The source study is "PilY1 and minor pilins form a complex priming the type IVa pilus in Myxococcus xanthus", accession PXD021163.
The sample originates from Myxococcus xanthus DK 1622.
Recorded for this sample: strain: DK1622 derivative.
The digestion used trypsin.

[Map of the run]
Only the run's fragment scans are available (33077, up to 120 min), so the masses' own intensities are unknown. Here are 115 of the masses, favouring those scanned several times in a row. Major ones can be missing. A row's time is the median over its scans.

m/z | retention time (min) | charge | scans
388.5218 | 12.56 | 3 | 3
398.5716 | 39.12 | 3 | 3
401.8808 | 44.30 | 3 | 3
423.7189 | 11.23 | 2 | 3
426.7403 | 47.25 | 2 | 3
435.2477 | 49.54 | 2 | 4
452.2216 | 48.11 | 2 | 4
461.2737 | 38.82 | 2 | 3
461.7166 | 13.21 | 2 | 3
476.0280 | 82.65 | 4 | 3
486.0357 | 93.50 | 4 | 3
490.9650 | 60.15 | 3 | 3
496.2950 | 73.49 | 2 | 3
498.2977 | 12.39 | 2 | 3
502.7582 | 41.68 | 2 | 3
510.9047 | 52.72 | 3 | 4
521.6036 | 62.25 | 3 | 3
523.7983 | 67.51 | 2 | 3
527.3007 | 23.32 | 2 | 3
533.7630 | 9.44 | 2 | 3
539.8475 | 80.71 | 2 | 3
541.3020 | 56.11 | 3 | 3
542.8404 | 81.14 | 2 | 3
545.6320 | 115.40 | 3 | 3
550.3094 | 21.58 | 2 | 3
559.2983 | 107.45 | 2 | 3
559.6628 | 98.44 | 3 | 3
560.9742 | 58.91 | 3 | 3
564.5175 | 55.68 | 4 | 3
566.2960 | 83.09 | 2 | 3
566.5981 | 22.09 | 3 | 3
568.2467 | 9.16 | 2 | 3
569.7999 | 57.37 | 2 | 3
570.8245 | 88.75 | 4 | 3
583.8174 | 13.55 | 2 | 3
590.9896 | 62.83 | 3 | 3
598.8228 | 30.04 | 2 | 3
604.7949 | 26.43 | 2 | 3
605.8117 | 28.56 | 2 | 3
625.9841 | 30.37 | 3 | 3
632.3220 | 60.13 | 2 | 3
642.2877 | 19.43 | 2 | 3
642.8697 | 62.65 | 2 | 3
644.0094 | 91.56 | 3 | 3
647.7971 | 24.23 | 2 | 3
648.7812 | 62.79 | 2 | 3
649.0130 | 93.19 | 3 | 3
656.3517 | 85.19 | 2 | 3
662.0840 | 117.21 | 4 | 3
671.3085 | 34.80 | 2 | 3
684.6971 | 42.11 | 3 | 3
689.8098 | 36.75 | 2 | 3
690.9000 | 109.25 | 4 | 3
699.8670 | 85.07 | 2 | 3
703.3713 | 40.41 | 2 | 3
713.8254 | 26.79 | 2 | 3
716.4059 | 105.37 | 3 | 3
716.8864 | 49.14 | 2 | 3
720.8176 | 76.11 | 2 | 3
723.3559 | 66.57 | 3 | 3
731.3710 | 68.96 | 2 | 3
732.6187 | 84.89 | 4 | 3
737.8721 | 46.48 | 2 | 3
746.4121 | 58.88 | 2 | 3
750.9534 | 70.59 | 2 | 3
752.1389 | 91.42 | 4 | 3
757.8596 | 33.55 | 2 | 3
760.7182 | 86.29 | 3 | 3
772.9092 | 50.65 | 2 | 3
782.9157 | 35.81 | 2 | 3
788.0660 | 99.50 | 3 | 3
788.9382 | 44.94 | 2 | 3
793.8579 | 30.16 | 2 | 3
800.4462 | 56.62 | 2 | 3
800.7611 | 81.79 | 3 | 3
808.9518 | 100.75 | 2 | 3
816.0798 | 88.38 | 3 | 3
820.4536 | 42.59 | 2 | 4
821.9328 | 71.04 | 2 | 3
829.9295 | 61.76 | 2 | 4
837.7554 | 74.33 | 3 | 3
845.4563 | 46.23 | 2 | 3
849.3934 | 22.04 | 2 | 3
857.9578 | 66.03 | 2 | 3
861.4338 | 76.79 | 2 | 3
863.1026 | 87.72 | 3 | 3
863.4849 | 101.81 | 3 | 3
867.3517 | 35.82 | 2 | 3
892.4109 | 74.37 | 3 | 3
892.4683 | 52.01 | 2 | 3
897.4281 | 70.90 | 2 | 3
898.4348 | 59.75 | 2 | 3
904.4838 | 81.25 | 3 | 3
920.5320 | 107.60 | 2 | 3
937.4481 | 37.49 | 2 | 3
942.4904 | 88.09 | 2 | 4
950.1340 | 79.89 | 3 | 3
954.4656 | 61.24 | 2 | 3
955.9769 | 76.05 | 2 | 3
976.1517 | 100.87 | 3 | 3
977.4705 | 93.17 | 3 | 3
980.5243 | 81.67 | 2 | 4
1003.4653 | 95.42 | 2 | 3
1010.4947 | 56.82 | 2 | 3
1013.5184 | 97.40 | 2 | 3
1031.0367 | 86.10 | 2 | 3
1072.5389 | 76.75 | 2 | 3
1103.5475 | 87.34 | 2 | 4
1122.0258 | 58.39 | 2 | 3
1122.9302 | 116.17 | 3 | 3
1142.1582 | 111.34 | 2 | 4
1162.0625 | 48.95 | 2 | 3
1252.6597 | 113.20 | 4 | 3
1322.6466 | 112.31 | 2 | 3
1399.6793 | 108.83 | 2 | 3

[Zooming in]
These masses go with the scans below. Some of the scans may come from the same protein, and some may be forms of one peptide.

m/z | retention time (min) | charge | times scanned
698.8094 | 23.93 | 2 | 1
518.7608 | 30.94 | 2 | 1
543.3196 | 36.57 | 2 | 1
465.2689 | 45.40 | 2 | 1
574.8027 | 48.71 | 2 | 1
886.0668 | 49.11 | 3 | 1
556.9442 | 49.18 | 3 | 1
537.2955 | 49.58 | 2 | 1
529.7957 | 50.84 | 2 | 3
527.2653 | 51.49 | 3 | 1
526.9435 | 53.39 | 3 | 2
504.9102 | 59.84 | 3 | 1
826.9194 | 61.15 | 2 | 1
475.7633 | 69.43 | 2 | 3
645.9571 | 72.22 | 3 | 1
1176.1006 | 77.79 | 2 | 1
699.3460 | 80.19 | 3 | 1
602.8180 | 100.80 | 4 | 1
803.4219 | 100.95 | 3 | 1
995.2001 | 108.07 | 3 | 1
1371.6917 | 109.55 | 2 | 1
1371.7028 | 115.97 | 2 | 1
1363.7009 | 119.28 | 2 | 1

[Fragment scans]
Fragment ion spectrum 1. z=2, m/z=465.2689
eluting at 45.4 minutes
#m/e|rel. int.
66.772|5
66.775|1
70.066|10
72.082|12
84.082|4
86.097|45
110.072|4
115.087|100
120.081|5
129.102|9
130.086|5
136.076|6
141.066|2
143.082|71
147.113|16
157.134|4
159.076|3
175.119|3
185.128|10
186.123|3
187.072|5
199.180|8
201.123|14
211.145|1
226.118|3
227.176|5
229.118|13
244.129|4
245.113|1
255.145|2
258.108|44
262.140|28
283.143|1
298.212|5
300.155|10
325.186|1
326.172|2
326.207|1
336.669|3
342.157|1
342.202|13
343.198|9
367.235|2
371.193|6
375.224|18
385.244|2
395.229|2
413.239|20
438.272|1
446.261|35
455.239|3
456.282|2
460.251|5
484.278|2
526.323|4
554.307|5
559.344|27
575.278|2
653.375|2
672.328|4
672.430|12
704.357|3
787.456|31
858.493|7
Interpreted peaks: y1 +K 147.11 | y2 +D 262.14 | y3 +L 375.22 | y4 +A 446.26 | y5 +I 559.34 | y6 +L 672.43 | y7 +D 787.46 | y8 +A 858.49 | b2 +AA 143.08 | b3 +D 258.11 | b4 +L 371.19 | b5 +I 484.28 | y1-H2O 129.10 | y1-NH3 130.09 | y2-H2O 244.13 | y2-NH3 245.11 | a2 115.09 | a4 343.20 | a5 456.28 | internal-IA-CO 157.13 | internal-AD-CO 159.08 | internal-IA 185.13 | internal-AD 187.07 | internal-LI-CO 199.18 | internal-DL-CO 201.12 | internal-LI 227.18 | internal-DL 229.12 | internal-LIA 298.21 | internal-ADL 300.16 | internal-DLI 342.20 | internal-ADLI 413.24 | K-NH3 immonium 84.08 | L/I immonium 86.10
Best hit: AADLIALDK (almost certain, 99%)
Protein: Glu/Leu/Phe/Val dehydrogenase family protein (MXAN_4327, Q1D4C2)
Probable co-eluting peptide: HGFIVVAPDTSPR/3 at m/z 465.92, with y1 175.12 | b3 342.16 | b4 455.24 | y4 460.25 | b5 554.31 | y5 575.28 | b6 653.38 | y6 672.33

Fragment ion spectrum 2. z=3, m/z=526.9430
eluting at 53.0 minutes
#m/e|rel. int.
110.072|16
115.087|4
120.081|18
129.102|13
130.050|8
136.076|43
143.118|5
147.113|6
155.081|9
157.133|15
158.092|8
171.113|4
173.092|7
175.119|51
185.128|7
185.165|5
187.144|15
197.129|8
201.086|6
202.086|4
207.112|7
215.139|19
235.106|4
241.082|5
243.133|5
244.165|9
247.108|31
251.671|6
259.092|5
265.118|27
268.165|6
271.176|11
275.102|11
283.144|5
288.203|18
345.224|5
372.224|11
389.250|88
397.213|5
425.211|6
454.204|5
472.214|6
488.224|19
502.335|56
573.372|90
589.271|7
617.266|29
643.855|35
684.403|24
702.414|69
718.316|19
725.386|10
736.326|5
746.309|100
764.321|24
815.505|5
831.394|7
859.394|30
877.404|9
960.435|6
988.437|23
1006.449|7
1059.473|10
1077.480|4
Interpreted peaks: y1 +R 175.12 | y2 +L 288.20 | y3 +T 389.25 | y4 +I 502.34 | y4^2 251.67 | y5 +A 573.37 | y6 +E 702.41 | y7 +I 815.51 | y11^2 643.86 | y12^2 +Y 725.39 | b6 764.32 | b7 +I 877.40 | b8 +E 1006.45 | b9 +A 1077.48 | y1-NH3 158.09 | y2-NH3 271.18 | y3-NH3 372.22 | y6-H2O 684.40 | b2-H2O 275.10 | b4-H2O 488.22 | b5-H2O 617.27 | b6-H2O 746.31 | b7-H2O 859.39 | b8-H2O 988.44 | b9-H2O 1059.47 | a2 265.12 | a6 736.33 | internal-AI-CO 157.13 | internal-EA-CO 173.09 | internal-AI 185.13 | internal-IT-CO 187.14 | internal-IT-H2O 197.13 | internal-EA 201.09 | internal-IT 215.14 | internal-EE-H2O 241.08 | internal-EI 243.13 | internal-EE 259.09 | internal-GREE 472.21 | Y immonium 136.08
Best hit: EYGREEIEAITLR (almost certain, 99%)
Protein: Glu/Leu/Phe/Val dehydrogenase family protein (MXAN_4327, Q1D4C2)

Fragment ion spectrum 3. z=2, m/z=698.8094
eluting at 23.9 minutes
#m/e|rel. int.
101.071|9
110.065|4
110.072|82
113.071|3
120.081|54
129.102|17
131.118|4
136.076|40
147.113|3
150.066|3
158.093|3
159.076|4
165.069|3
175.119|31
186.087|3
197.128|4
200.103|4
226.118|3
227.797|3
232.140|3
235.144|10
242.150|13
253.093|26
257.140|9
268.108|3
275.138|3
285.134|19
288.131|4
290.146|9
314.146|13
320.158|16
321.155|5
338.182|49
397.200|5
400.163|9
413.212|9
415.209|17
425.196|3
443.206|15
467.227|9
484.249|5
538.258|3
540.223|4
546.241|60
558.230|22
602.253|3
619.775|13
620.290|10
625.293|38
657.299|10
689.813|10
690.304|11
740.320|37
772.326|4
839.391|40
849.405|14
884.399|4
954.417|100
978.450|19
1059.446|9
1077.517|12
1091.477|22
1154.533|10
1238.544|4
Interpreted peaks: y1 +R 175.12 | y2 +Y 338.18 | y3 +E 467.23 | y4 +A 538.26 | y5 +S 625.29 | y6 +D 740.32 | y7 +V 839.39 | y8 +D 954.42 | y9 +H 1091.48 | y9^2 546.24 | y10 +F 1238.54 | y10^2 619.78 | b2 +GT 159.08 | b4 +FH 443.21 | b5 +D 558.23 | b6 +V 657.30 | b7 +D 772.33 | b10 +SAE 1059.45 | y1-NH3 158.09 | y2-NH3 321.16 | b3-H2O 288.13 | b4-H2O 425.20 | b5-H2O 540.22 | a4 415.21 | internal-HD 253.09 | internal-FH-CO 257.14 | internal-FH 285.13 | internal-FHD 400.16 | H immonium 110.07 | F immonium 120.08 | Y immonium 136.08
Best hit: GTFHDVDSAEYR (almost certain, 99%)
Protein: LnmK N-terminal domain-containing protein (MXAN_3947, Q1D5E6)

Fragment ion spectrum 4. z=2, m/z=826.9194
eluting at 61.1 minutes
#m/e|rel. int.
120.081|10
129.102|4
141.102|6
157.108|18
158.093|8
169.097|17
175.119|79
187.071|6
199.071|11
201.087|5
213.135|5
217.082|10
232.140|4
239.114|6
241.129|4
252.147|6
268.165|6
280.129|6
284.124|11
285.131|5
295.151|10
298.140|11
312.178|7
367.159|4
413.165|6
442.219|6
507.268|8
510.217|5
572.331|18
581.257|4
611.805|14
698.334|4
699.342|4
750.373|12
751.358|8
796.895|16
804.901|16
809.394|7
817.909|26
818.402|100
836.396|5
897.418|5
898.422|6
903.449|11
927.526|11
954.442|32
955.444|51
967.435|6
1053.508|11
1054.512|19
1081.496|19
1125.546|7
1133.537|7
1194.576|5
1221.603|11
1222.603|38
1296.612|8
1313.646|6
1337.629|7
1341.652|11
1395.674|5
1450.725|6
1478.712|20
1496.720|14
Interpreted peaks: y1 +R 175.12 | y2 +H 312.18 | y4 +IF 572.33 | y7 +AME 903.45 | y9 +TE 1133.54 | y10 +Y 1296.61 | y11 +V 1395.67 | y11^2 698.33 | y12 +T 1496.72 | b6 750.37 | b9 +AME 1081.50 | b10 +I 1194.58 | b11 +F 1341.65 | b12 +H 1478.71 | y1-H2O 157.11 | y1-NH3 158.09 | y2-NH3 295.15 | y3-NH3 442.22 | b2-NH3 241.13 | precursor-H2O^2 817.91 | precursor-NH3^2 818.40 | internal-EA 201.09 | F immonium 120.08
Best hit: RTVYTEAMEIFHR (highly likely, 90%)
Protein: Glu/Leu/Phe/Val dehydrogenase family protein (MXAN_4327, Q1D4C2)
Probable co-eluting peptide: ESVDPAVGFQDFQGR/2 at m/z 826.39, with b2 217.08 | y2 232.14 | y4 507.27 | y7 897.42 | y8 954.44 | y9 1053.51 | y11 1221.60

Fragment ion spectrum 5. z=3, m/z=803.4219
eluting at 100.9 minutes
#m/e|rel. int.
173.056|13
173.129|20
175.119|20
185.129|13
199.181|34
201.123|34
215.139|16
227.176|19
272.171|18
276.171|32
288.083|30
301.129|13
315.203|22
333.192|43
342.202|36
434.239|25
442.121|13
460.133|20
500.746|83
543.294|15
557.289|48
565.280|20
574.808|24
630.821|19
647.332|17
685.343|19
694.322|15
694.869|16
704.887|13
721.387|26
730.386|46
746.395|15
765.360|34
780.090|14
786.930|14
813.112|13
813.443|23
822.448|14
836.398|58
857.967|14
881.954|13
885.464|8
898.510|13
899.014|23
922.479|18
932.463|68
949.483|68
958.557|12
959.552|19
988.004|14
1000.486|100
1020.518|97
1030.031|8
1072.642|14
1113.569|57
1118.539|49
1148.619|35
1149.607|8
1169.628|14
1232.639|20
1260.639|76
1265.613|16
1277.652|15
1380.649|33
Interpreted peaks: y2 +WK 333.19 | y3 +T 434.24 | y4 +M 565.28 | y5 +E 694.32 | y6 +A 765.36 | y7 +A 836.40 | y8 +L 949.48 | y9 +A 1020.52 | y10 +K 1148.62 | y10^2 574.81 | y12^2 +LF 704.89 | b2 +YH 301.13 | b5 +REV 685.34 | b7 +SL 885.46 | b8 +D 1000.49 | b8^2 500.75 | b9 +L 1113.57 | b9^2 557.29 | b10 +F 1260.64 | b10^2 630.82 | b11^2 +K 694.87 | b12^2 +A 730.39 | b13^2 +L 786.93 | b14^2 +A 822.45 | b15^2 +A 857.97 | b17^2 +EM 988.00 | y8-NH3 932.46 | b12-H2O^2 721.39 | b14-H2O^2 813.44 | a10 1232.64 | internal-SL-CO 173.13 | internal-AL 185.13 | internal-SL 201.12 | internal-FK 276.17 | internal-LDL 342.20
Best hit: YHREVSLDLFKALAAEMTWK (almost certain, 99%)
Protein: Glu/Leu/Phe/Val dehydrogenase family protein (MXAN_4327, Q1D4C2)

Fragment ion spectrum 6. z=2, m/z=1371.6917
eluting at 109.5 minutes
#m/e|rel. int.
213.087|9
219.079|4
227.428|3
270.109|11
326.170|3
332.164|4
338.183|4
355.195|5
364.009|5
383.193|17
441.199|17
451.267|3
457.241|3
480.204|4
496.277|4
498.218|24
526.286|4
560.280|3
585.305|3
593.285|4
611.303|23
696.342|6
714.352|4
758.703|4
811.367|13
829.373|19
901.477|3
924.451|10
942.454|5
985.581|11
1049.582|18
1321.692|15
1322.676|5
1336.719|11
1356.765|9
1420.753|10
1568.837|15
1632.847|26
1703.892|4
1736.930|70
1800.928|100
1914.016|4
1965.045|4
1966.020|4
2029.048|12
Interpreted peaks: y2 +YR 338.18 | y3 +L 451.27 | y9 1049.58 | y12 +GTN 1321.69 | y13 +V 1420.75 | y15 +PD 1632.85 | y16 +A 1703.89 | y17 +P 1800.93 | y18 +I 1914.02 | y19 +D 2029.05 | b2 +SM 219.08 | b3 +I 332.16 | b7 714.35 | b8 +D 829.37 | b9 +I 942.45 | y9-CH4SO 985.58 | y13-CH4SO 1356.77 | y15-CH4SO 1568.84 | y17-CH4SO 1736.93 | y19-CH4SO 1965.05 | b7-H2O 696.34 | b8-H2O 811.37 | b9-H2O 924.45 | internal-PD 213.09 | internal-GPD 270.11 | internal-PDI 326.17 | internal-IGPD 383.19 | internal-PDID 441.20
Best hit: SMIGPDIDIPAPDVGTNPGIM[Oxidation]ALLYR (highly likely, 85%); alternatively SMIGPDIDIPAPDVGTNP[Oxidation]GIMALLYR (less likely, 5%)
Protein: Glu/Leu/Phe/Val dehydrogenase family protein (MXAN_4327, Q1D4C2)

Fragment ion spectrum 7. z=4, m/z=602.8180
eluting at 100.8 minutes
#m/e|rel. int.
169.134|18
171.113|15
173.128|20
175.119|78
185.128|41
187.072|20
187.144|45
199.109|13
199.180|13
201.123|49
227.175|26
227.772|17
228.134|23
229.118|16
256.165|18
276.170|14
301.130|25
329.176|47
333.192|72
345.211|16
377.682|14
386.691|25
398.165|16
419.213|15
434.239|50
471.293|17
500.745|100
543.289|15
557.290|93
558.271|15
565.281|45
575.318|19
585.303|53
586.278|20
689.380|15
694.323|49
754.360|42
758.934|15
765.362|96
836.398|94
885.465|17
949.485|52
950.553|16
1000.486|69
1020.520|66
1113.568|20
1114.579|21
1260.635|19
The same neutral mass as scan 5, at another charge and at about the same time. Recurring here: scan 5's y2, y3, y4, y5, y6, y7, y8 and y9.
Interpreted peaks: y2 +WK 333.19 | y3 +T 434.24 | y4 +M 565.28 | y5 +E 694.32 | y6 +A 765.36 | y7 +A 836.40 | y8 +L 949.49 | y9 +A 1020.52 | b2 +YH 301.13 | b3^2 +R 229.12 | b4 +E 586.28 | b6^2 +VS 386.69 | b7 +L 885.47 | b8 +D 1000.49 | b8^2 500.75 | b9 +L 1113.57 | b9^2 557.29 | b10 +F 1260.64 | y19-NH3^2 1114.58 | b6-H2O 754.36 | b6-H2O^2 377.68 | internal-SL-CO 173.13 | internal-AL 185.13 | internal-SL 201.12 | internal-ALA 256.17 | internal-FK 276.17
Best hit: YHREVSLDLFKALAAEMTWK (almost certain, 99%)
Protein: Glu/Leu/Phe/Val dehydrogenase family protein (MXAN_4327, Q1D4C2)

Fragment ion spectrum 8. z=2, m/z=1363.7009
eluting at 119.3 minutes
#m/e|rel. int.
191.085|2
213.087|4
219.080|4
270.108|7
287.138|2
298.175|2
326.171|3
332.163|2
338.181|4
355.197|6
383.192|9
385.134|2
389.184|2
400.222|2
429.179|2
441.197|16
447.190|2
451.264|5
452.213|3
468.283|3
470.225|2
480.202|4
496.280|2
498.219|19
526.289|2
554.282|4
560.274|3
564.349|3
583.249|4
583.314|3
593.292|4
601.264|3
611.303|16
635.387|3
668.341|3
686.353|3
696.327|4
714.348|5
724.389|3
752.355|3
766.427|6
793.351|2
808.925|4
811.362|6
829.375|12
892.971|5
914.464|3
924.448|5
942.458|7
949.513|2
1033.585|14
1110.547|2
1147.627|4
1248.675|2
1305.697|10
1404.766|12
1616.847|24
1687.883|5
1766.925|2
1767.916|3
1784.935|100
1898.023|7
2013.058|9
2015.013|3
Relative to scan 6, this peptide measures about 15.98 Da lighter. Recurring here: that scan's b2, b3, b7, b8, b9, y2 and y3. Shifted by that mass: that scan's y9 to 1033.59, y12 to 1305.70, y13 to 1404.77, y15 to 1616.85, y16 to 1687.88.
Interpreted peaks: y2 +YR 338.18 | y3 +L 451.26 | y4 +L 564.35 | y5 +A 635.39 | y6 +M 766.43 | y9 +PGI 1033.59 | y10 +N 1147.63 | y11 +T 1248.68 | y12 +G 1305.70 | y13 +V 1404.77 | y15 +PD 1616.85 | y15^2 808.93 | y16 +A 1687.88 | y17 +P 1784.94 | y17^2 892.97 | y18 +I 1898.02 | y18^2 949.51 | y19 +D 2013.06 | b2 +SM 219.08 | b3 +I 332.16 | b4 +G 389.18 | b6 +PD 601.26 | b7 +I 714.35 | b8 +D 829.38 | b9 +I 942.46 | b11 +PA 1110.55 | y17-H2O 1766.93 | y17-NH3 1767.92 | b6-H2O 583.25 | b8-H2O 811.36 | b9-H2O 924.45 | a2 191.09 | a7 686.35 | a9 914.46 | internal-PD 213.09 | internal-GPD 270.11 | internal-PDI 326.17 | internal-IGPD 383.19 | internal-PDID 441.20 | internal-PDVGT 470.23 | internal-PDIDI 554.28
Best hit: SMIGPDIDIPAPDVGTNPGIMALLYR (almost certain, 99%)
Protein: Glu/Leu/Phe/Val dehydrogenase family protein (MXAN_4327, Q1D4C2)

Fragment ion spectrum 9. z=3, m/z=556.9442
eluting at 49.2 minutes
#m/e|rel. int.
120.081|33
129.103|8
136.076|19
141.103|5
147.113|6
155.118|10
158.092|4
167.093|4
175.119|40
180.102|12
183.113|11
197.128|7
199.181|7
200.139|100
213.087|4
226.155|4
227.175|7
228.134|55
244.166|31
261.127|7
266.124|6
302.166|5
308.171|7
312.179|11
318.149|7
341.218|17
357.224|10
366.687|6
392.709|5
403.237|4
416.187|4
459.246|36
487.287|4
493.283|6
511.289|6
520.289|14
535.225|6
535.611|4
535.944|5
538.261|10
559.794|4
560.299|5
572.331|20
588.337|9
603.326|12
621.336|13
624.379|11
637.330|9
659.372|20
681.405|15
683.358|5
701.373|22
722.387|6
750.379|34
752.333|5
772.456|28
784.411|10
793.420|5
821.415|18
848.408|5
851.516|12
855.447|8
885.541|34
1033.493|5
Against scan 4, this peptide measures about 15.99 Da heavier. Recurring here: scan 4's b6, y1, y2 and y4.
Interpreted peaks: y1 +R 175.12 | y2 +H 312.18 | y3 +F 459.25 | y4 +I 572.33 | y5 +E 701.37 | y6 +M[Oxidation] 848.41 | b3 +RTV 357.22 | b4 +Y 520.29 | b5 +T 621.34 | b6 +E 750.38 | b7 +A 821.42 | y1-NH3 158.09 | y5-H2O 683.36 | y6-CH4SO 784.41 | y7-CH4SO 855.45 | b5-H2O 603.33 | b5-H2O^2 302.17 | b6-H2O^2 366.69 | b9-CH4SO 1033.49 | a6 722.39 | a7 793.42 | precursor-CH4SO^3 535.61 | F immonium 120.08 | Y immonium 136.08 | precursor-CH4SO^3+i 535.94
Best hit: RTVYTEAM[Oxidation]EIFHR (almost certain, 99%)
Protein: Glu/Leu/Phe/Val dehydrogenase family protein (MXAN_4327, Q1D4C2)

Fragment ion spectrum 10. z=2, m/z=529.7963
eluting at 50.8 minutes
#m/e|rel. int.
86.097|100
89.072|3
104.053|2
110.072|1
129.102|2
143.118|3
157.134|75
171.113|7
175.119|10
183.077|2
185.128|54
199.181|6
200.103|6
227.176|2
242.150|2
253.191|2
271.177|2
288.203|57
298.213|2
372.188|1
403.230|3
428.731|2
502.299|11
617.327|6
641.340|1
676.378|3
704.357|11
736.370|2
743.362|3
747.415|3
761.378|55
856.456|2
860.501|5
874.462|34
Interpreted peaks: y1 +R 175.12 | y2 +I 288.20 | y3 +D 403.23 | y4 +V 502.30 | y5 +D 617.33 | y6 +S 704.36 | y7 +G 761.38 | y8 +L 874.46 | b2 +AL 185.13 | b3 +L 298.21 | y2-NH3 271.18 | y7-H2O 743.36 | y7-H2O^2 372.19 | y8-H2O 856.46 | y8-H2O^2 428.73 | a2 157.13 | internal-LG-CO 143.12 | internal-LG 171.11 | internal-LL-CO 199.18 | internal-LL 227.18 | L/I immonium 86.10
Best hit: ALLGSDVDIR (almost certain, 99%)
Protein: Glu/Leu/Phe/Val dehydrogenase family protein (MXAN_4327, Q1D4C2)

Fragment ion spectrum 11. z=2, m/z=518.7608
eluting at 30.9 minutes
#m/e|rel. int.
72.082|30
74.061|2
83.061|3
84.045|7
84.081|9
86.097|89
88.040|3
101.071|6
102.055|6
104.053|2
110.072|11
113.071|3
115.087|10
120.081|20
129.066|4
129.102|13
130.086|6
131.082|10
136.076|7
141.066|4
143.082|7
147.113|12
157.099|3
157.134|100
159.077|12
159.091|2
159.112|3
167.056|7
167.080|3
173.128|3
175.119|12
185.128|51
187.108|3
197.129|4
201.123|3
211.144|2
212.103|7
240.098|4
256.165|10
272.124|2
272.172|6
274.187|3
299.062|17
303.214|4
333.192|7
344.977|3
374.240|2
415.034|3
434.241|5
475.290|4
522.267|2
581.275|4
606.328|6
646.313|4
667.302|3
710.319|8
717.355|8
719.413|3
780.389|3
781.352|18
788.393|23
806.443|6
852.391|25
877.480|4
Interpreted peaks: y1 +K 147.11 | y2 +W 333.19 | y3 +T 434.24 | y4 +M[Oxidation] 581.28 | y5 +E 710.32 | y6 +A 781.35 | y7 +A 852.39 | b2 +AL 185.13 | b3 +A 256.17 | y1-H2O 129.10 | y1-NH3 130.09 | y6-CH4SO 717.36 | y7-CH4SO 788.39 | a2 157.13 | internal-AA-CO 115.09 | internal-AA 143.08 | internal-AAE 272.12 | T immonium 74.06 | E-H2O immonium 84.05 | K-NH3 immonium 84.08 | L/I immonium 86.10 | E immonium 102.06 | M immonium 104.05 | W immonium 159.09
Best hit: ALAAEM[Oxidation]TWK (almost certain, 99%)
Protein: Glu/Leu/Phe/Val dehydrogenase family protein (MXAN_4327, Q1D4C2)

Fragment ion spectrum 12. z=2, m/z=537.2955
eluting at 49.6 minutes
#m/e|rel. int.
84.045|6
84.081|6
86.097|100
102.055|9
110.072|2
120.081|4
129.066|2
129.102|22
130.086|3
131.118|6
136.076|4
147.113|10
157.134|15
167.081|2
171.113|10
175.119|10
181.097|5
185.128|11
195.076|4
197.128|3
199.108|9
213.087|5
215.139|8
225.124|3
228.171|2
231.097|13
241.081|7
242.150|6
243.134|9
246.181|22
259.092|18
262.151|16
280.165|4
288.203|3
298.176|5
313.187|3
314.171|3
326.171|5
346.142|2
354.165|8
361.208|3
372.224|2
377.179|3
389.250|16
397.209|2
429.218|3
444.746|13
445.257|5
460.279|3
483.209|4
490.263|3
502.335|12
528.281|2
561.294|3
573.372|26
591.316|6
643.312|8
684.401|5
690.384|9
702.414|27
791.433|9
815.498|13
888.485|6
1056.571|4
Relative to scan 2, this peptide measures about 505.23 Da lighter. Recurring here: scan 2's y1, y2, y3, y4, y5, y6 and y7. Moved by the same mass: that scan's b6 to 259.09 (b2 here).
Interpreted peaks: y1 +R 175.12 | y2 +L 288.20 | y3 +T 389.25 | y4 +I 502.34 | y5 +A 573.37 | y6 +E 702.41 | y7 +I 815.50 | b2 +EE 259.09 | y3-NH3 372.22 | y6-H2O 684.40 | b2-H2O 241.08 | b3-H2O 354.17 | b4-H2O 483.21 | a1 102.06 | a2 231.10 | internal-AI-CO 157.13 | internal-AI 185.13 | internal-IT-H2O 197.13 | internal-IT 215.14 | internal-EI-H2O 225.12 | internal-EI 243.13 | internal-IEA 314.17 | E-H2O immonium 84.05 | L/I immonium 86.10
Best hit: EEIEAITLR (almost certain, 99%)
Protein: Glu/Leu/Phe/Val dehydrogenase family protein (MXAN_4327, Q1D4C2)

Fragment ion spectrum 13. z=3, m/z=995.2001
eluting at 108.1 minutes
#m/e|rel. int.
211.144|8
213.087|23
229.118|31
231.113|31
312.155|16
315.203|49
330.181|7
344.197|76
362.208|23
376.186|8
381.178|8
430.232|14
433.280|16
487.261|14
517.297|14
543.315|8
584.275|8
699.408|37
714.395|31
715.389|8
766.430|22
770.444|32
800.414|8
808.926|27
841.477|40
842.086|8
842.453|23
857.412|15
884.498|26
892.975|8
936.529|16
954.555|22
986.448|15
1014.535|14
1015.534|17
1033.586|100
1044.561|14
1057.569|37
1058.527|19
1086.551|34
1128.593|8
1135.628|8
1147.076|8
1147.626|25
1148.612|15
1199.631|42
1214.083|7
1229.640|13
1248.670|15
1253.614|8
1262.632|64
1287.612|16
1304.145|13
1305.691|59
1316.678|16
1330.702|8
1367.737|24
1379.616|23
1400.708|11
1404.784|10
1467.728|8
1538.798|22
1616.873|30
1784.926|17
Relative to scan 8, this peptide measures about 257.19 Da heavier. Shared peaks include that scan's y10, y11, y12, y13, y15, y15^2, y17 and y17^2. Moved by the same mass: that scan's b8 to 1086.55 (b10 here), b9 to 1199.63 (b11 here), b11 to 1367.74 (b13 here).
Interpreted peaks: y6 766.43 | y8 +GI 936.53 | y9 +P 1033.59 | y9^2 517.30 | y10 +N 1147.63 | y11 +T 1248.67 | y12 +G 1305.69 | y13 +V 1404.78 | y15 +PD 1616.87 | y15^2 808.93 | y17 +PA 1784.93 | y17^2 892.98 | b10 1086.55 | b11 +I 1199.63 | b13 +PA 1367.74 | y15-NH3^2 800.41 | b20-H2O^2 1015.53 | internal-PDV 312.16 | internal-PAPD 381.18
Best hit: LKSM[Oxidation]IGPDIDIPAPDVGTNPGIMALLYR (highly likely, 90%)
Protein: Glu/Leu/Phe/Val dehydrogenase family protein (MXAN_4327, Q1D4C2)

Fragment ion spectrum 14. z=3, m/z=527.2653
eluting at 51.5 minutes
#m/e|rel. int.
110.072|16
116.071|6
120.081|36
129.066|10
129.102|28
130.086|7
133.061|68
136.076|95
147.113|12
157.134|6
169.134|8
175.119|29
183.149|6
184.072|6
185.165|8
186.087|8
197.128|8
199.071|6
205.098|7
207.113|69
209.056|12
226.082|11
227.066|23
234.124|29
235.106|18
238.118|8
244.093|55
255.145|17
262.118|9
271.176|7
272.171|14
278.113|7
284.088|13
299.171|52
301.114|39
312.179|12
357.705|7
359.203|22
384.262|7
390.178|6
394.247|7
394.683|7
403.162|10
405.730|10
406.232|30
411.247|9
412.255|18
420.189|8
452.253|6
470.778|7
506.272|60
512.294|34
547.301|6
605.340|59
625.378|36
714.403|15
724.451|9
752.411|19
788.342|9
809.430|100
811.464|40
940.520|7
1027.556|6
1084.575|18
Interpreted peaks: y1 +R 175.12 | y2 +H 312.18 | y3 +V 411.25 | y4 +T 512.29 | y5 +L 625.38 | y6 +V 724.45 | y8 +ES 940.52 | y9 +S 1027.56 | y10 +G 1084.58 | b2 +AY 235.11 | a2 207.11 | H immonium 110.07 | F immonium 120.08 | Y immonium 136.08
Best hit: AYNFGSESVLTVHR (almost certain, 99%)
Protein: LnmK N-terminal domain-containing protein (MXAN_3947, Q1D5E6)
Probable co-eluting peptide: DQGFVFSPR/2 at m/z 526.76, with b2 244.09 | y2 272.17 | b3 301.11 | y3 359.20 | y4 506.27 | y5 605.34 | y6 752.41 | y7 809.43

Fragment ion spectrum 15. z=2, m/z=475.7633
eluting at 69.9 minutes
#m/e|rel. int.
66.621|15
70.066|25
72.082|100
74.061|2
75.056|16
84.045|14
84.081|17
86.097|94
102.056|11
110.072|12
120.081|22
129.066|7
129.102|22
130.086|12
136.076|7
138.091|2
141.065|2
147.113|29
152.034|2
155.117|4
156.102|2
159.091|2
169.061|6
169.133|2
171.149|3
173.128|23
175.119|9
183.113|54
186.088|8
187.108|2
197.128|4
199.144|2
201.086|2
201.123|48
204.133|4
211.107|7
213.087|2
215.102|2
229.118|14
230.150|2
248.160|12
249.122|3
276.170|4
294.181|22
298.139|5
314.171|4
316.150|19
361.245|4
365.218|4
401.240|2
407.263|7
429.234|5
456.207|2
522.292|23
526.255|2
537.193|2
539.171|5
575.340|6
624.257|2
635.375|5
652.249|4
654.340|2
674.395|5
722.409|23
Interpreted peaks: y1 +K 147.11 | y2 +F 294.18 | y3 +L 407.26 | y4 +D 522.29 | y5 +L 635.38 | y6 +S 722.41 | b2 +EV 229.12 | b3 +S 316.15 | b4 +L 429.23 | y1-H2O 129.10 | y1-NH3 130.09 | y2-H2O 276.17 | b2-H2O 211.11 | b3-H2O 298.14 | b5-H2O 526.26 | a1 102.06 | a2 201.12 | a4 401.24 | internal-VS 187.11 | V immonium 72.08 | E-H2O immonium 84.05 | K-NH3 immonium 84.08 | L/I immonium 86.10 | F immonium 120.08
Best hit: EVSLDLFK (almost certain, 99%)
Protein: Glu/Leu/Phe/Val dehydrogenase family protein (MXAN_4327, Q1D4C2)

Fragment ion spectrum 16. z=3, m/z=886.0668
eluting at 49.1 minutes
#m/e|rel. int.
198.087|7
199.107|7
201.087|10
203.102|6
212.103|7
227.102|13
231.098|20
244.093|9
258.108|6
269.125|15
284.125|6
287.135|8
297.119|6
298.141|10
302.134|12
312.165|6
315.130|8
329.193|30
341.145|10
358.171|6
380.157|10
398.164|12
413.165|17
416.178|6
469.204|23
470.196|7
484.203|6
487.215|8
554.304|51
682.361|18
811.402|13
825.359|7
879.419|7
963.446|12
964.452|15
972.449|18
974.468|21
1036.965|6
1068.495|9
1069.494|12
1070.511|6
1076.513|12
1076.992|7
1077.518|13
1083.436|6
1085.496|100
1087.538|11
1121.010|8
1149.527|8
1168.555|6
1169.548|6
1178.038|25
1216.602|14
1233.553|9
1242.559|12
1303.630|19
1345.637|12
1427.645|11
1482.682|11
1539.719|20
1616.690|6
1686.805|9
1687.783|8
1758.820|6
Interpreted peaks: y3 +PGR 329.19 | y5 +PQ 554.30 | y6 +Q 682.36 | y7 +E 811.40 | y8 +Y 974.47 | y9 +L 1087.54 | y10 +E 1216.60 | y11 +E 1345.64 | y12 +H 1482.68 | y13 +G 1539.72 | y14 +F 1686.81 | y15^2 +A 879.42 | y17^2 +AD 972.45 | y18^2 +E 1036.97 | y19^2 +P 1085.50 | y20^2 +A 1121.01 | y21^2 +G 1149.53 | y22^2 +G 1178.04 | y23^2 +E 1242.56 | b3 +TAE 302.13 | b5 +GG 416.18 | b6 +A 487.22 | y3-NH3 312.17 | y9-NH3 1070.51 | y17-H2O^2 963.45 | y19-NH3^2 1076.99 | y23-H2O^2 1233.55 | b3-H2O 284.13 | b4-H2O 341.15 | b5-H2O 398.16 | b6-H2O 469.20 | internal-PE-CO 199.11 | internal-AE 201.09 | internal-PE 227.10 | internal-EGG 244.09 | internal-EQ 258.11 | internal-APE 298.14 | internal-AEGG 315.13 | internal-PEAD 413.17 | internal-PEADA 484.20
Best hit: TAEGGAPEADAFGHEELYEQPQPGR (almost certain, 99%)
Protein: LnmK N-terminal domain-containing protein (MXAN_3947, Q1D5E6)

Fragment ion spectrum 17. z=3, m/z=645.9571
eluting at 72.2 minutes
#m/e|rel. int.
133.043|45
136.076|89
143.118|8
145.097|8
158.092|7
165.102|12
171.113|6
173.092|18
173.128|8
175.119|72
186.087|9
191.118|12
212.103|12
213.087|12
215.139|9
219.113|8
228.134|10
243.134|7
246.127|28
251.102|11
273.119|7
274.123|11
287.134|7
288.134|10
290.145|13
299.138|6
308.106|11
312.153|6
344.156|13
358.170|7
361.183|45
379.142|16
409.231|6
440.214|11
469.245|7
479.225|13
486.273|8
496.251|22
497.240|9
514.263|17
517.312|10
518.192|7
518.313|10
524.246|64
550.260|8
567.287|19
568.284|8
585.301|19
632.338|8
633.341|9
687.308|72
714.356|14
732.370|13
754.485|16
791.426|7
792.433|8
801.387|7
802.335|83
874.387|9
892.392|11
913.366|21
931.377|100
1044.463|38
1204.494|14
Interpreted peaks: y1 +R 175.12 | y2 +D 290.15 | y3 +A 361.18 | y4 +Y 524.25 | y5 +Y 687.31 | y5^2 344.16 | y6 +D 802.34 | y7 +E 931.38 | y8 +I 1044.46 | y9 +C[Carbamidomethyl] 1204.49 | b2 +AT 173.09 | b4 +GQ 358.17 | b6 +GV 514.26 | b7 +A 585.30 | b8 +F 732.37 | b9 +C[Carbamidomethyl] 892.39 | y1-NH3 158.09 | y2-NH3 273.12 | y7-H2O 913.37 | b3-H2O 212.10 | b6-H2O 496.25 | b6-NH3 497.24 | b7-H2O 567.29 | b8-H2O 714.36 | b9-H2O 874.39 | a2 145.10 | internal-VA-CO 143.12 | internal-VA 171.11 | internal-GQ 186.09 | internal-AF-CO 191.12 | internal-IE-CO 215.14 | internal-AF 219.11 | internal-GVA 228.13 | internal-IE 243.13 | internal-C[Carbamidomethyl]I-CO 246.13 | internal-C[Carbamidomethyl]I 274.12 | internal-TGQ 287.13 | internal-FC[Carbamidomethyl] 308.11 | internal-AFC[Carbamidomethyl] 379.14 | internal-C[Carbamidomethyl]IED 518.19 | C(cam) immonium 133.04 | Y immonium 136.08
Best hit: ATGQGVAFC[Carbamidomethyl]IEDYYADR (almost certain, 99%)
Protein: Glu/Leu/Phe/Val dehydrogenase family protein (MXAN_4327, Q1D4C2)

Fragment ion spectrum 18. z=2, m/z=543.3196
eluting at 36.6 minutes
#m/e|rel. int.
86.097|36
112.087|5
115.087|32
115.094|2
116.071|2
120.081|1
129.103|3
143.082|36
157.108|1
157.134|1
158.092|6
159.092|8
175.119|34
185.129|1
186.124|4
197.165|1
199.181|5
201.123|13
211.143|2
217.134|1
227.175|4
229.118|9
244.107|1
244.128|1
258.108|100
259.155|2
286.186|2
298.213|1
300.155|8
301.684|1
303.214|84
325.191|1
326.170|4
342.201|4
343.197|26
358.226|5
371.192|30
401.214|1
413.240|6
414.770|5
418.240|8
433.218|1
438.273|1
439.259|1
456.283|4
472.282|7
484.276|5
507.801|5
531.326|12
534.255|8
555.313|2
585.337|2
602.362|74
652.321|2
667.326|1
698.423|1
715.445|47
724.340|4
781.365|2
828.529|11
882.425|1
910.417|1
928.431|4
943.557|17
Compared with scan 1, the neutral mass is about 156.10 Da heavier. Recurring here: scan 1's b2, b3, b4 and b5. Moved by the same mass: that scan's y1 to 303.21 (y2 here), y2 to 418.24 (y3 here), y3 to 531.33 (y4 here), y4 to 602.36 (y5 here), y5 to 715.45 (y6 here).
Interpreted peaks: y1 +R 175.12 | y2 +K 303.21 | y3 +D 418.24 | y4 +L 531.33 | y5 +A 602.36 | y5^2 301.68 | y6 +I 715.45 | y6^2 358.23 | y7 +L 828.53 | y7^2 414.77 | y8 +D 943.56 | y8^2 472.28 | y9^2 +A 507.80 | b2 +AA 143.08 | b3 +D 258.11 | b4 +L 371.19 | b5 +I 484.28 | b6 +A 555.31 | y1-H2O 157.11 | y1-NH3 158.09 | y2-NH3 286.19 | y3-NH3 401.21 | y5-NH3 585.34 | y6-NH3 698.42 | a2 115.09 | a4 343.20 | a5 456.28 | internal-IA-CO 157.13 | internal-IA 185.13 | internal-LI-CO 199.18 | internal-DL-CO 201.12 | internal-LI 227.18 | internal-DL 229.12 | internal-DK 244.13 | internal-LIA 298.21 | internal-ADL 300.16 | internal-DLI 342.20 | internal-ADLI 413.24 | L/I immonium 86.10 | R-NH3 immonium 112.09
Best hit: AADLIALDKR (almost certain, 99%)
Protein: Glu/Leu/Phe/Val dehydrogenase family protein (MXAN_4327, Q1D4C2)

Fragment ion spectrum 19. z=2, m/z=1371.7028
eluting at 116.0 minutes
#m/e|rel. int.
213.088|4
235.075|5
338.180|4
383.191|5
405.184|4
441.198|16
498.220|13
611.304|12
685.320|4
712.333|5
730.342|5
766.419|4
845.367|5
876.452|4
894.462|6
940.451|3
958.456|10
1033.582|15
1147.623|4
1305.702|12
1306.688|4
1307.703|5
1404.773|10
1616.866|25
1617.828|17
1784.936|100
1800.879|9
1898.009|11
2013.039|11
Against scan 8, this peptide measures about 16.00 Da heavier. Recurring here: that scan's y9, y10, y12, y13, y15, y17, y18 and y19. Shifted by that mass: that scan's b4 to 405.18, b7 to 730.34, b8 to 845.37, b9 to 958.46.
Interpreted peaks: y2 +YR 338.18 | y6 766.42 | y9 +PGI 1033.58 | y10 +N 1147.62 | y12 +GT 1305.70 | y13 +V 1404.77 | y15 +PD 1616.87 | y17 +PA 1784.94 | y18 +I 1898.01 | y19 +D 2013.04 | b2 +SM[Oxidation] 235.08 | b4 +IG 405.18 | b7 +PDI 730.34 | b8 +D 845.37 | b9 +I 958.46 | b7-H2O 712.33 | b9-H2O 940.45 | internal-PD 213.09 | internal-IGPD 383.19 | internal-PDID 441.20
Best hit: SM[Oxidation]IGPDIDIPAPDVGTNPGIMALLYR (highly likely, 90%)
Protein: Glu/Leu/Phe/Val dehydrogenase family protein (MXAN_4327, Q1D4C2)

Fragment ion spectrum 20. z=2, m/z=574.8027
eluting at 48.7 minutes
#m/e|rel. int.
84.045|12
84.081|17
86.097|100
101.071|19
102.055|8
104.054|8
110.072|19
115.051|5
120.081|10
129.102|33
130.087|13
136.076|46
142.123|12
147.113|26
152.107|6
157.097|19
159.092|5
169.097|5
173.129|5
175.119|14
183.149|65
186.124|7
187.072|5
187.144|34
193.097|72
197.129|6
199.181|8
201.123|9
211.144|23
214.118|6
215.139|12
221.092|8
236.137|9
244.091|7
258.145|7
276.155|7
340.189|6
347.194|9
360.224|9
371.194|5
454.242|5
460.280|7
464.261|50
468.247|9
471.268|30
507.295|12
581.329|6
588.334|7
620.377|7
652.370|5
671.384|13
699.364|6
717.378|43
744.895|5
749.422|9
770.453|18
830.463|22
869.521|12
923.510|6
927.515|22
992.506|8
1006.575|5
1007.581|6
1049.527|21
Interpreted peaks: y1 +K 147.11 | y3 +NV 360.22 | y4 +F 507.30 | y5 +L 620.38 | y6 +E 749.42 | y8^2 +GE 468.25 | y9 +G 992.51 | y10 +G 1049.53 | b2 +VG 157.10 | b3 +G 214.12 | y1-NH3 130.09 | a2 129.10 | a3 186.12 | internal-GGE 244.09 | E-H2O immonium 84.05 | K-NH3 immonium 84.08 | L/I immonium 86.10 | E immonium 102.06 | F immonium 120.08
Best hit: VGGGEELFNVK (almost certain, 99%)
Protein: LnmK N-terminal domain-containing protein (MXAN_3947, Q1D5E6)
Probable co-eluting peptide: GYPIEQLAEK/2 at m/z 574.30, with b2 221.09 | y2 276.16 | y3 347.19 | y4 460.28 | y5 588.33 | y6 717.38 | y7 830.46 | y8 927.52

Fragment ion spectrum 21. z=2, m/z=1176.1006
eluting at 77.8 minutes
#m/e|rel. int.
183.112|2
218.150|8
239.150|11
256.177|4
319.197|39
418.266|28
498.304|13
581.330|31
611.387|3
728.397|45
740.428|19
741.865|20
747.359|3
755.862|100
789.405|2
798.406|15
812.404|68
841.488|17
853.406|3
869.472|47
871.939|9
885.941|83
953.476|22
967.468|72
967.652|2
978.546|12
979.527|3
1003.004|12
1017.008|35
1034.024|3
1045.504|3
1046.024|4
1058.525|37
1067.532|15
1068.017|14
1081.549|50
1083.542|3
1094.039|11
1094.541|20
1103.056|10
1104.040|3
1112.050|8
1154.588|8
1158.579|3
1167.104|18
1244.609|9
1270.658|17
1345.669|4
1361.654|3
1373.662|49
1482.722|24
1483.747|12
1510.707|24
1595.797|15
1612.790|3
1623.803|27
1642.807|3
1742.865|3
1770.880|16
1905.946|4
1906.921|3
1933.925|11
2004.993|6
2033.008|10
Interpreted peaks: y2 +AK 218.15 | y3 +T 319.20 | y4 +V 418.27 | y5 +Y 581.33 | y6 +F 728.40 | y7 +I 841.49 | y8 +H 978.55 | y10 +YE 1270.66 | y12 +PD 1482.72 | y12^2 741.87 | b2 +VR 256.18 | b4 +LE 498.30 | b5 +L 611.39 | b6 +E 740.43 | b7 +E 869.47 | b9 +PD 1081.55 | b10 +Y 1244.61 | b11 +E 1373.66 | b12 +H 1510.71 | b12^2 755.86 | b13 +I 1623.80 | b13^2 812.40 | b14 +F 1770.88 | b14^2 885.94 | b15 +Y 1933.93 | b15^2 967.47 | b16 +V 2033.01 | b16^2 1017.01 | b17^2 +T 1067.53 | b18^2 +A 1103.06 | b2-NH3 239.15 | b12-NH3^2 747.36 | b17-H2O^2 1058.53 | b18-H2O^2 1094.04 | b18-NH3^2 1094.54 | a11 1345.67 | a13 1595.80 | a14 1742.87 | a15 1905.95 | precursor-H2O^2 1167.10
Best hit: VRLELEEPDYEHIFYVTAK (almost certain, 99%)
Protein: Glu/Leu/Phe/Val dehydrogenase family protein (MXAN_4327, Q1D4C2)

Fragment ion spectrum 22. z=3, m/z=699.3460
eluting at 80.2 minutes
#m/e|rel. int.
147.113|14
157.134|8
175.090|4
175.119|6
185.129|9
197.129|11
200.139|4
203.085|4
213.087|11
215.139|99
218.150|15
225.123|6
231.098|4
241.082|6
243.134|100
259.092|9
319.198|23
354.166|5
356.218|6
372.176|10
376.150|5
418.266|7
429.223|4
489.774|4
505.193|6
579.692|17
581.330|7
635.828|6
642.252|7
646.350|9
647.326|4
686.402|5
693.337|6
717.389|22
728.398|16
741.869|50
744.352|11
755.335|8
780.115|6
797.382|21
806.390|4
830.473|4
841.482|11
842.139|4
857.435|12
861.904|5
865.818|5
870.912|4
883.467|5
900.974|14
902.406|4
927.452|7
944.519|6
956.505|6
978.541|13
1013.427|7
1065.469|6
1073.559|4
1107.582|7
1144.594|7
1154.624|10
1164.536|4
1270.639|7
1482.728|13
Against scan 21, this peptide measures about 255.17 Da lighter. Shared peaks include that scan's y4, y5, y6, y7, y8, y10, y12 and y12^2. Moved by the same mass: that scan's b4 to 243.13 (b2 here), b5 to 356.22 (b3 here).
Interpreted peaks: y1 +K 147.11 | y2 +A 218.15 | y3 +T 319.20 | y4 +V 418.27 | y5 +Y 581.33 | y6 +F 728.40 | y7 +I 841.48 | y8 +H 978.54 | y8^2 489.77 | y9 +E 1107.58 | y10 +Y 1270.64 | y10^2 635.83 | y11^2 +D 693.34 | y12 +P 1482.73 | y12^2 741.87 | y13^2 +E 806.39 | y14^2 +E 870.91 | y15^2 +L 927.45 | b2 +LE 243.13 | b3 +L 356.22 | y2-H2O 200.14 | y13-H2O^2 797.38 | y14-H2O^2 861.90 | b2-H2O 225.12 | a2 215.14 | internal-PD 213.09 | internal-EE-CO 231.10 | internal-EE-H2O 241.08 | internal-EE 259.09 | internal-ELE-H2O 354.17 | internal-ELE 372.18 | internal-PDY 376.15 | internal-EPDY 505.19 | internal-PDYEH 642.25 | internal-PDYEHI 755.34
Best hit: LELEEPDYEHIFYVTAK (almost certain, 99%)
Protein: Glu/Leu/Phe/Val dehydrogenase family protein (MXAN_4327, Q1D4C2)

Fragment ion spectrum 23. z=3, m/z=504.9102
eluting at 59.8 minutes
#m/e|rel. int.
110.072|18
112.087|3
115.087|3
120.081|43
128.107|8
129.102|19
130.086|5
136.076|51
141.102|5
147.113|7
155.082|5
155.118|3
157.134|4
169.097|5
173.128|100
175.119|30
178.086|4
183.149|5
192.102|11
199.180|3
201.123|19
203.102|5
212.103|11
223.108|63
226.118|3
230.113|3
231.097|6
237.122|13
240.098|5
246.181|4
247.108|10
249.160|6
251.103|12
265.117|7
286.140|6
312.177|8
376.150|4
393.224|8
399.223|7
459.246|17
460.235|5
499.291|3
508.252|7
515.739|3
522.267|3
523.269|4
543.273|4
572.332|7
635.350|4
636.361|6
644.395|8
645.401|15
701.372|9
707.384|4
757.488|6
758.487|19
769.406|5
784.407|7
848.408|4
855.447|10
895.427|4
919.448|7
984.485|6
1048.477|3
Relative to scan 9, the neutral mass is about 156.10 Da lighter. The peaks in common include scan 9's y1, y2, y3, y4, y5 and y6. Moved by the same mass: that scan's b3 to 201.12 (b2 here).
Interpreted peaks: y1 +R 175.12 | y2 +H 312.18 | y3 +F 459.25 | y4 +I 572.33 | y5 +E 701.37 | y6 +M[Oxidation] 848.41 | y7 +A 919.45 | y8 +E 1048.48 | b2 +TV 201.12 | y6-CH4SO 784.41 | y7-CH4SO 855.45 | y8-CH4SO 984.49 | y8-H2O^2 515.74 | a2 173.13 | internal-TE-CO 203.10 | internal-TE 231.10 | internal-YT-CO 237.12 | internal-YT-H2O 247.11 | internal-YT 265.12 | H immonium 110.07 | R-NH3 immonium 112.09 | F immonium 120.08 | Y immonium 136.08
Best hit: TVYTEAM[Oxidation]EIFHR (almost certain, 99%)
Protein: Glu/Leu/Phe/Val dehydrogenase family protein (MXAN_4327, Q1D4C2)

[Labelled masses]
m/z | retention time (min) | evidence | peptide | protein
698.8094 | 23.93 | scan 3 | GTFHDVDSAEYR | LnmK N-terminal domain-containing protein (Q1D5E6)
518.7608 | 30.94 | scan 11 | ALAAEM[Oxidation]TWK | Glu/Leu/Phe/Val dehydrogenase family protein (Q1D4C2)
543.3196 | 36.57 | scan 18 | AADLIALDKR | Glu/Leu/Phe/Val dehydrogenase family protein (Q1D4C2)
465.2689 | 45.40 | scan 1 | AADLIALDK | Glu/Leu/Phe/Val dehydrogenase family protein (Q1D4C2)
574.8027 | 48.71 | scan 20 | VGGGEELFNVK | LnmK N-terminal domain-containing protein (Q1D5E6)
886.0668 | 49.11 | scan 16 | TAEGGAPEADAFGHEELYEQPQPGR | LnmK N-terminal domain-containing protein (Q1D5E6)
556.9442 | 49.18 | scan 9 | RTVYTEAM[Oxidation]EIFHR | Glu/Leu/Phe/Val dehydrogenase family protein (Q1D4C2)
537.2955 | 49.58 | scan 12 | EEIEAITLR | Glu/Leu/Phe/Val dehydrogenase family protein (Q1D4C2)
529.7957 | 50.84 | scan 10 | ALLGSDVDIR | Glu/Leu/Phe/Val dehydrogenase family protein (Q1D4C2)
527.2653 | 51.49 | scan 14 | AYNFGSESVLTVHR | LnmK N-terminal domain-containing protein (Q1D5E6)
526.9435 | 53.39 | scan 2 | EYGREEIEAITLR | Glu/Leu/Phe/Val dehydrogenase family protein (Q1D4C2)
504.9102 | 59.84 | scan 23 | TVYTEAM[Oxidation]EIFHR | Glu/Leu/Phe/Val dehydrogenase family protein (Q1D4C2)
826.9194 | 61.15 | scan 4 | RTVYTEAMEIFHR | Glu/Leu/Phe/Val dehydrogenase family protein (Q1D4C2)
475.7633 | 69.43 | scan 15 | EVSLDLFK | Glu/Leu/Phe/Val dehydrogenase family protein (Q1D4C2)
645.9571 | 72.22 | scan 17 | ATGQGVAFC[Carbamidomethyl]IEDYYADR | Glu/Leu/Phe/Val dehydrogenase family protein (Q1D4C2)
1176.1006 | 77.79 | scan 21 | VRLELEEPDYEHIFYVTAK | Glu/Leu/Phe/Val dehydrogenase family protein (Q1D4C2)
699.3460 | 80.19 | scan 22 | LELEEPDYEHIFYVTAK | Glu/Leu/Phe/Val dehydrogenase family protein (Q1D4C2)
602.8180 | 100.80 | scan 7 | YHREVSLDLFKALAAEMTWK | Glu/Leu/Phe/Val dehydrogenase family protein (Q1D4C2)
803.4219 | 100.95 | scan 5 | YHREVSLDLFKALAAEMTWK | Glu/Leu/Phe/Val dehydrogenase family protein (Q1D4C2)
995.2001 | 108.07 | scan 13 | LKSM[Oxidation]IGPDIDIPAPDVGTNPGIMALLYR | Glu/Leu/Phe/Val dehydrogenase family protein (Q1D4C2)
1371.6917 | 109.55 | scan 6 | SMIGPDIDIPAPDVGTNPGIM[Oxidation]ALLYR (site uncertain) | Glu/Leu/Phe/Val dehydrogenase family protein (Q1D4C2)
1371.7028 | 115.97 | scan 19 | SM[Oxidation]IGPDIDIPAPDVGTNPGIMALLYR | Glu/Leu/Phe/Val dehydrogenase family protein (Q1D4C2)
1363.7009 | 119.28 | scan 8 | SMIGPDIDIPAPDVGTNPGIMALLYR | Glu/Leu/Phe/Val dehydrogenase family protein (Q1D4C2)

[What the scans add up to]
- Scans 1, 2, 4, 5, 6, 7, 8, 9, 10, 11, 12, 13, 15, 17, 18, 19, 21, 22 and 23: 15 peptides of Glu/Leu/Phe/Val dehydrogenase family protein (MXAN_4327, Q1D4C2). These scans cover residues 10-51, 95-104, 146-165, 186-198, 203-230 and 262-278 of its 509 residues.
- Scans 3, 14, 16 and 20: 4 peptides of LnmK N-terminal domain-containing protein (MXAN_3947, Q1D5E6). These scans cover residues 97-110, 114-138, 192-203 and 286-296 of its 325 residues.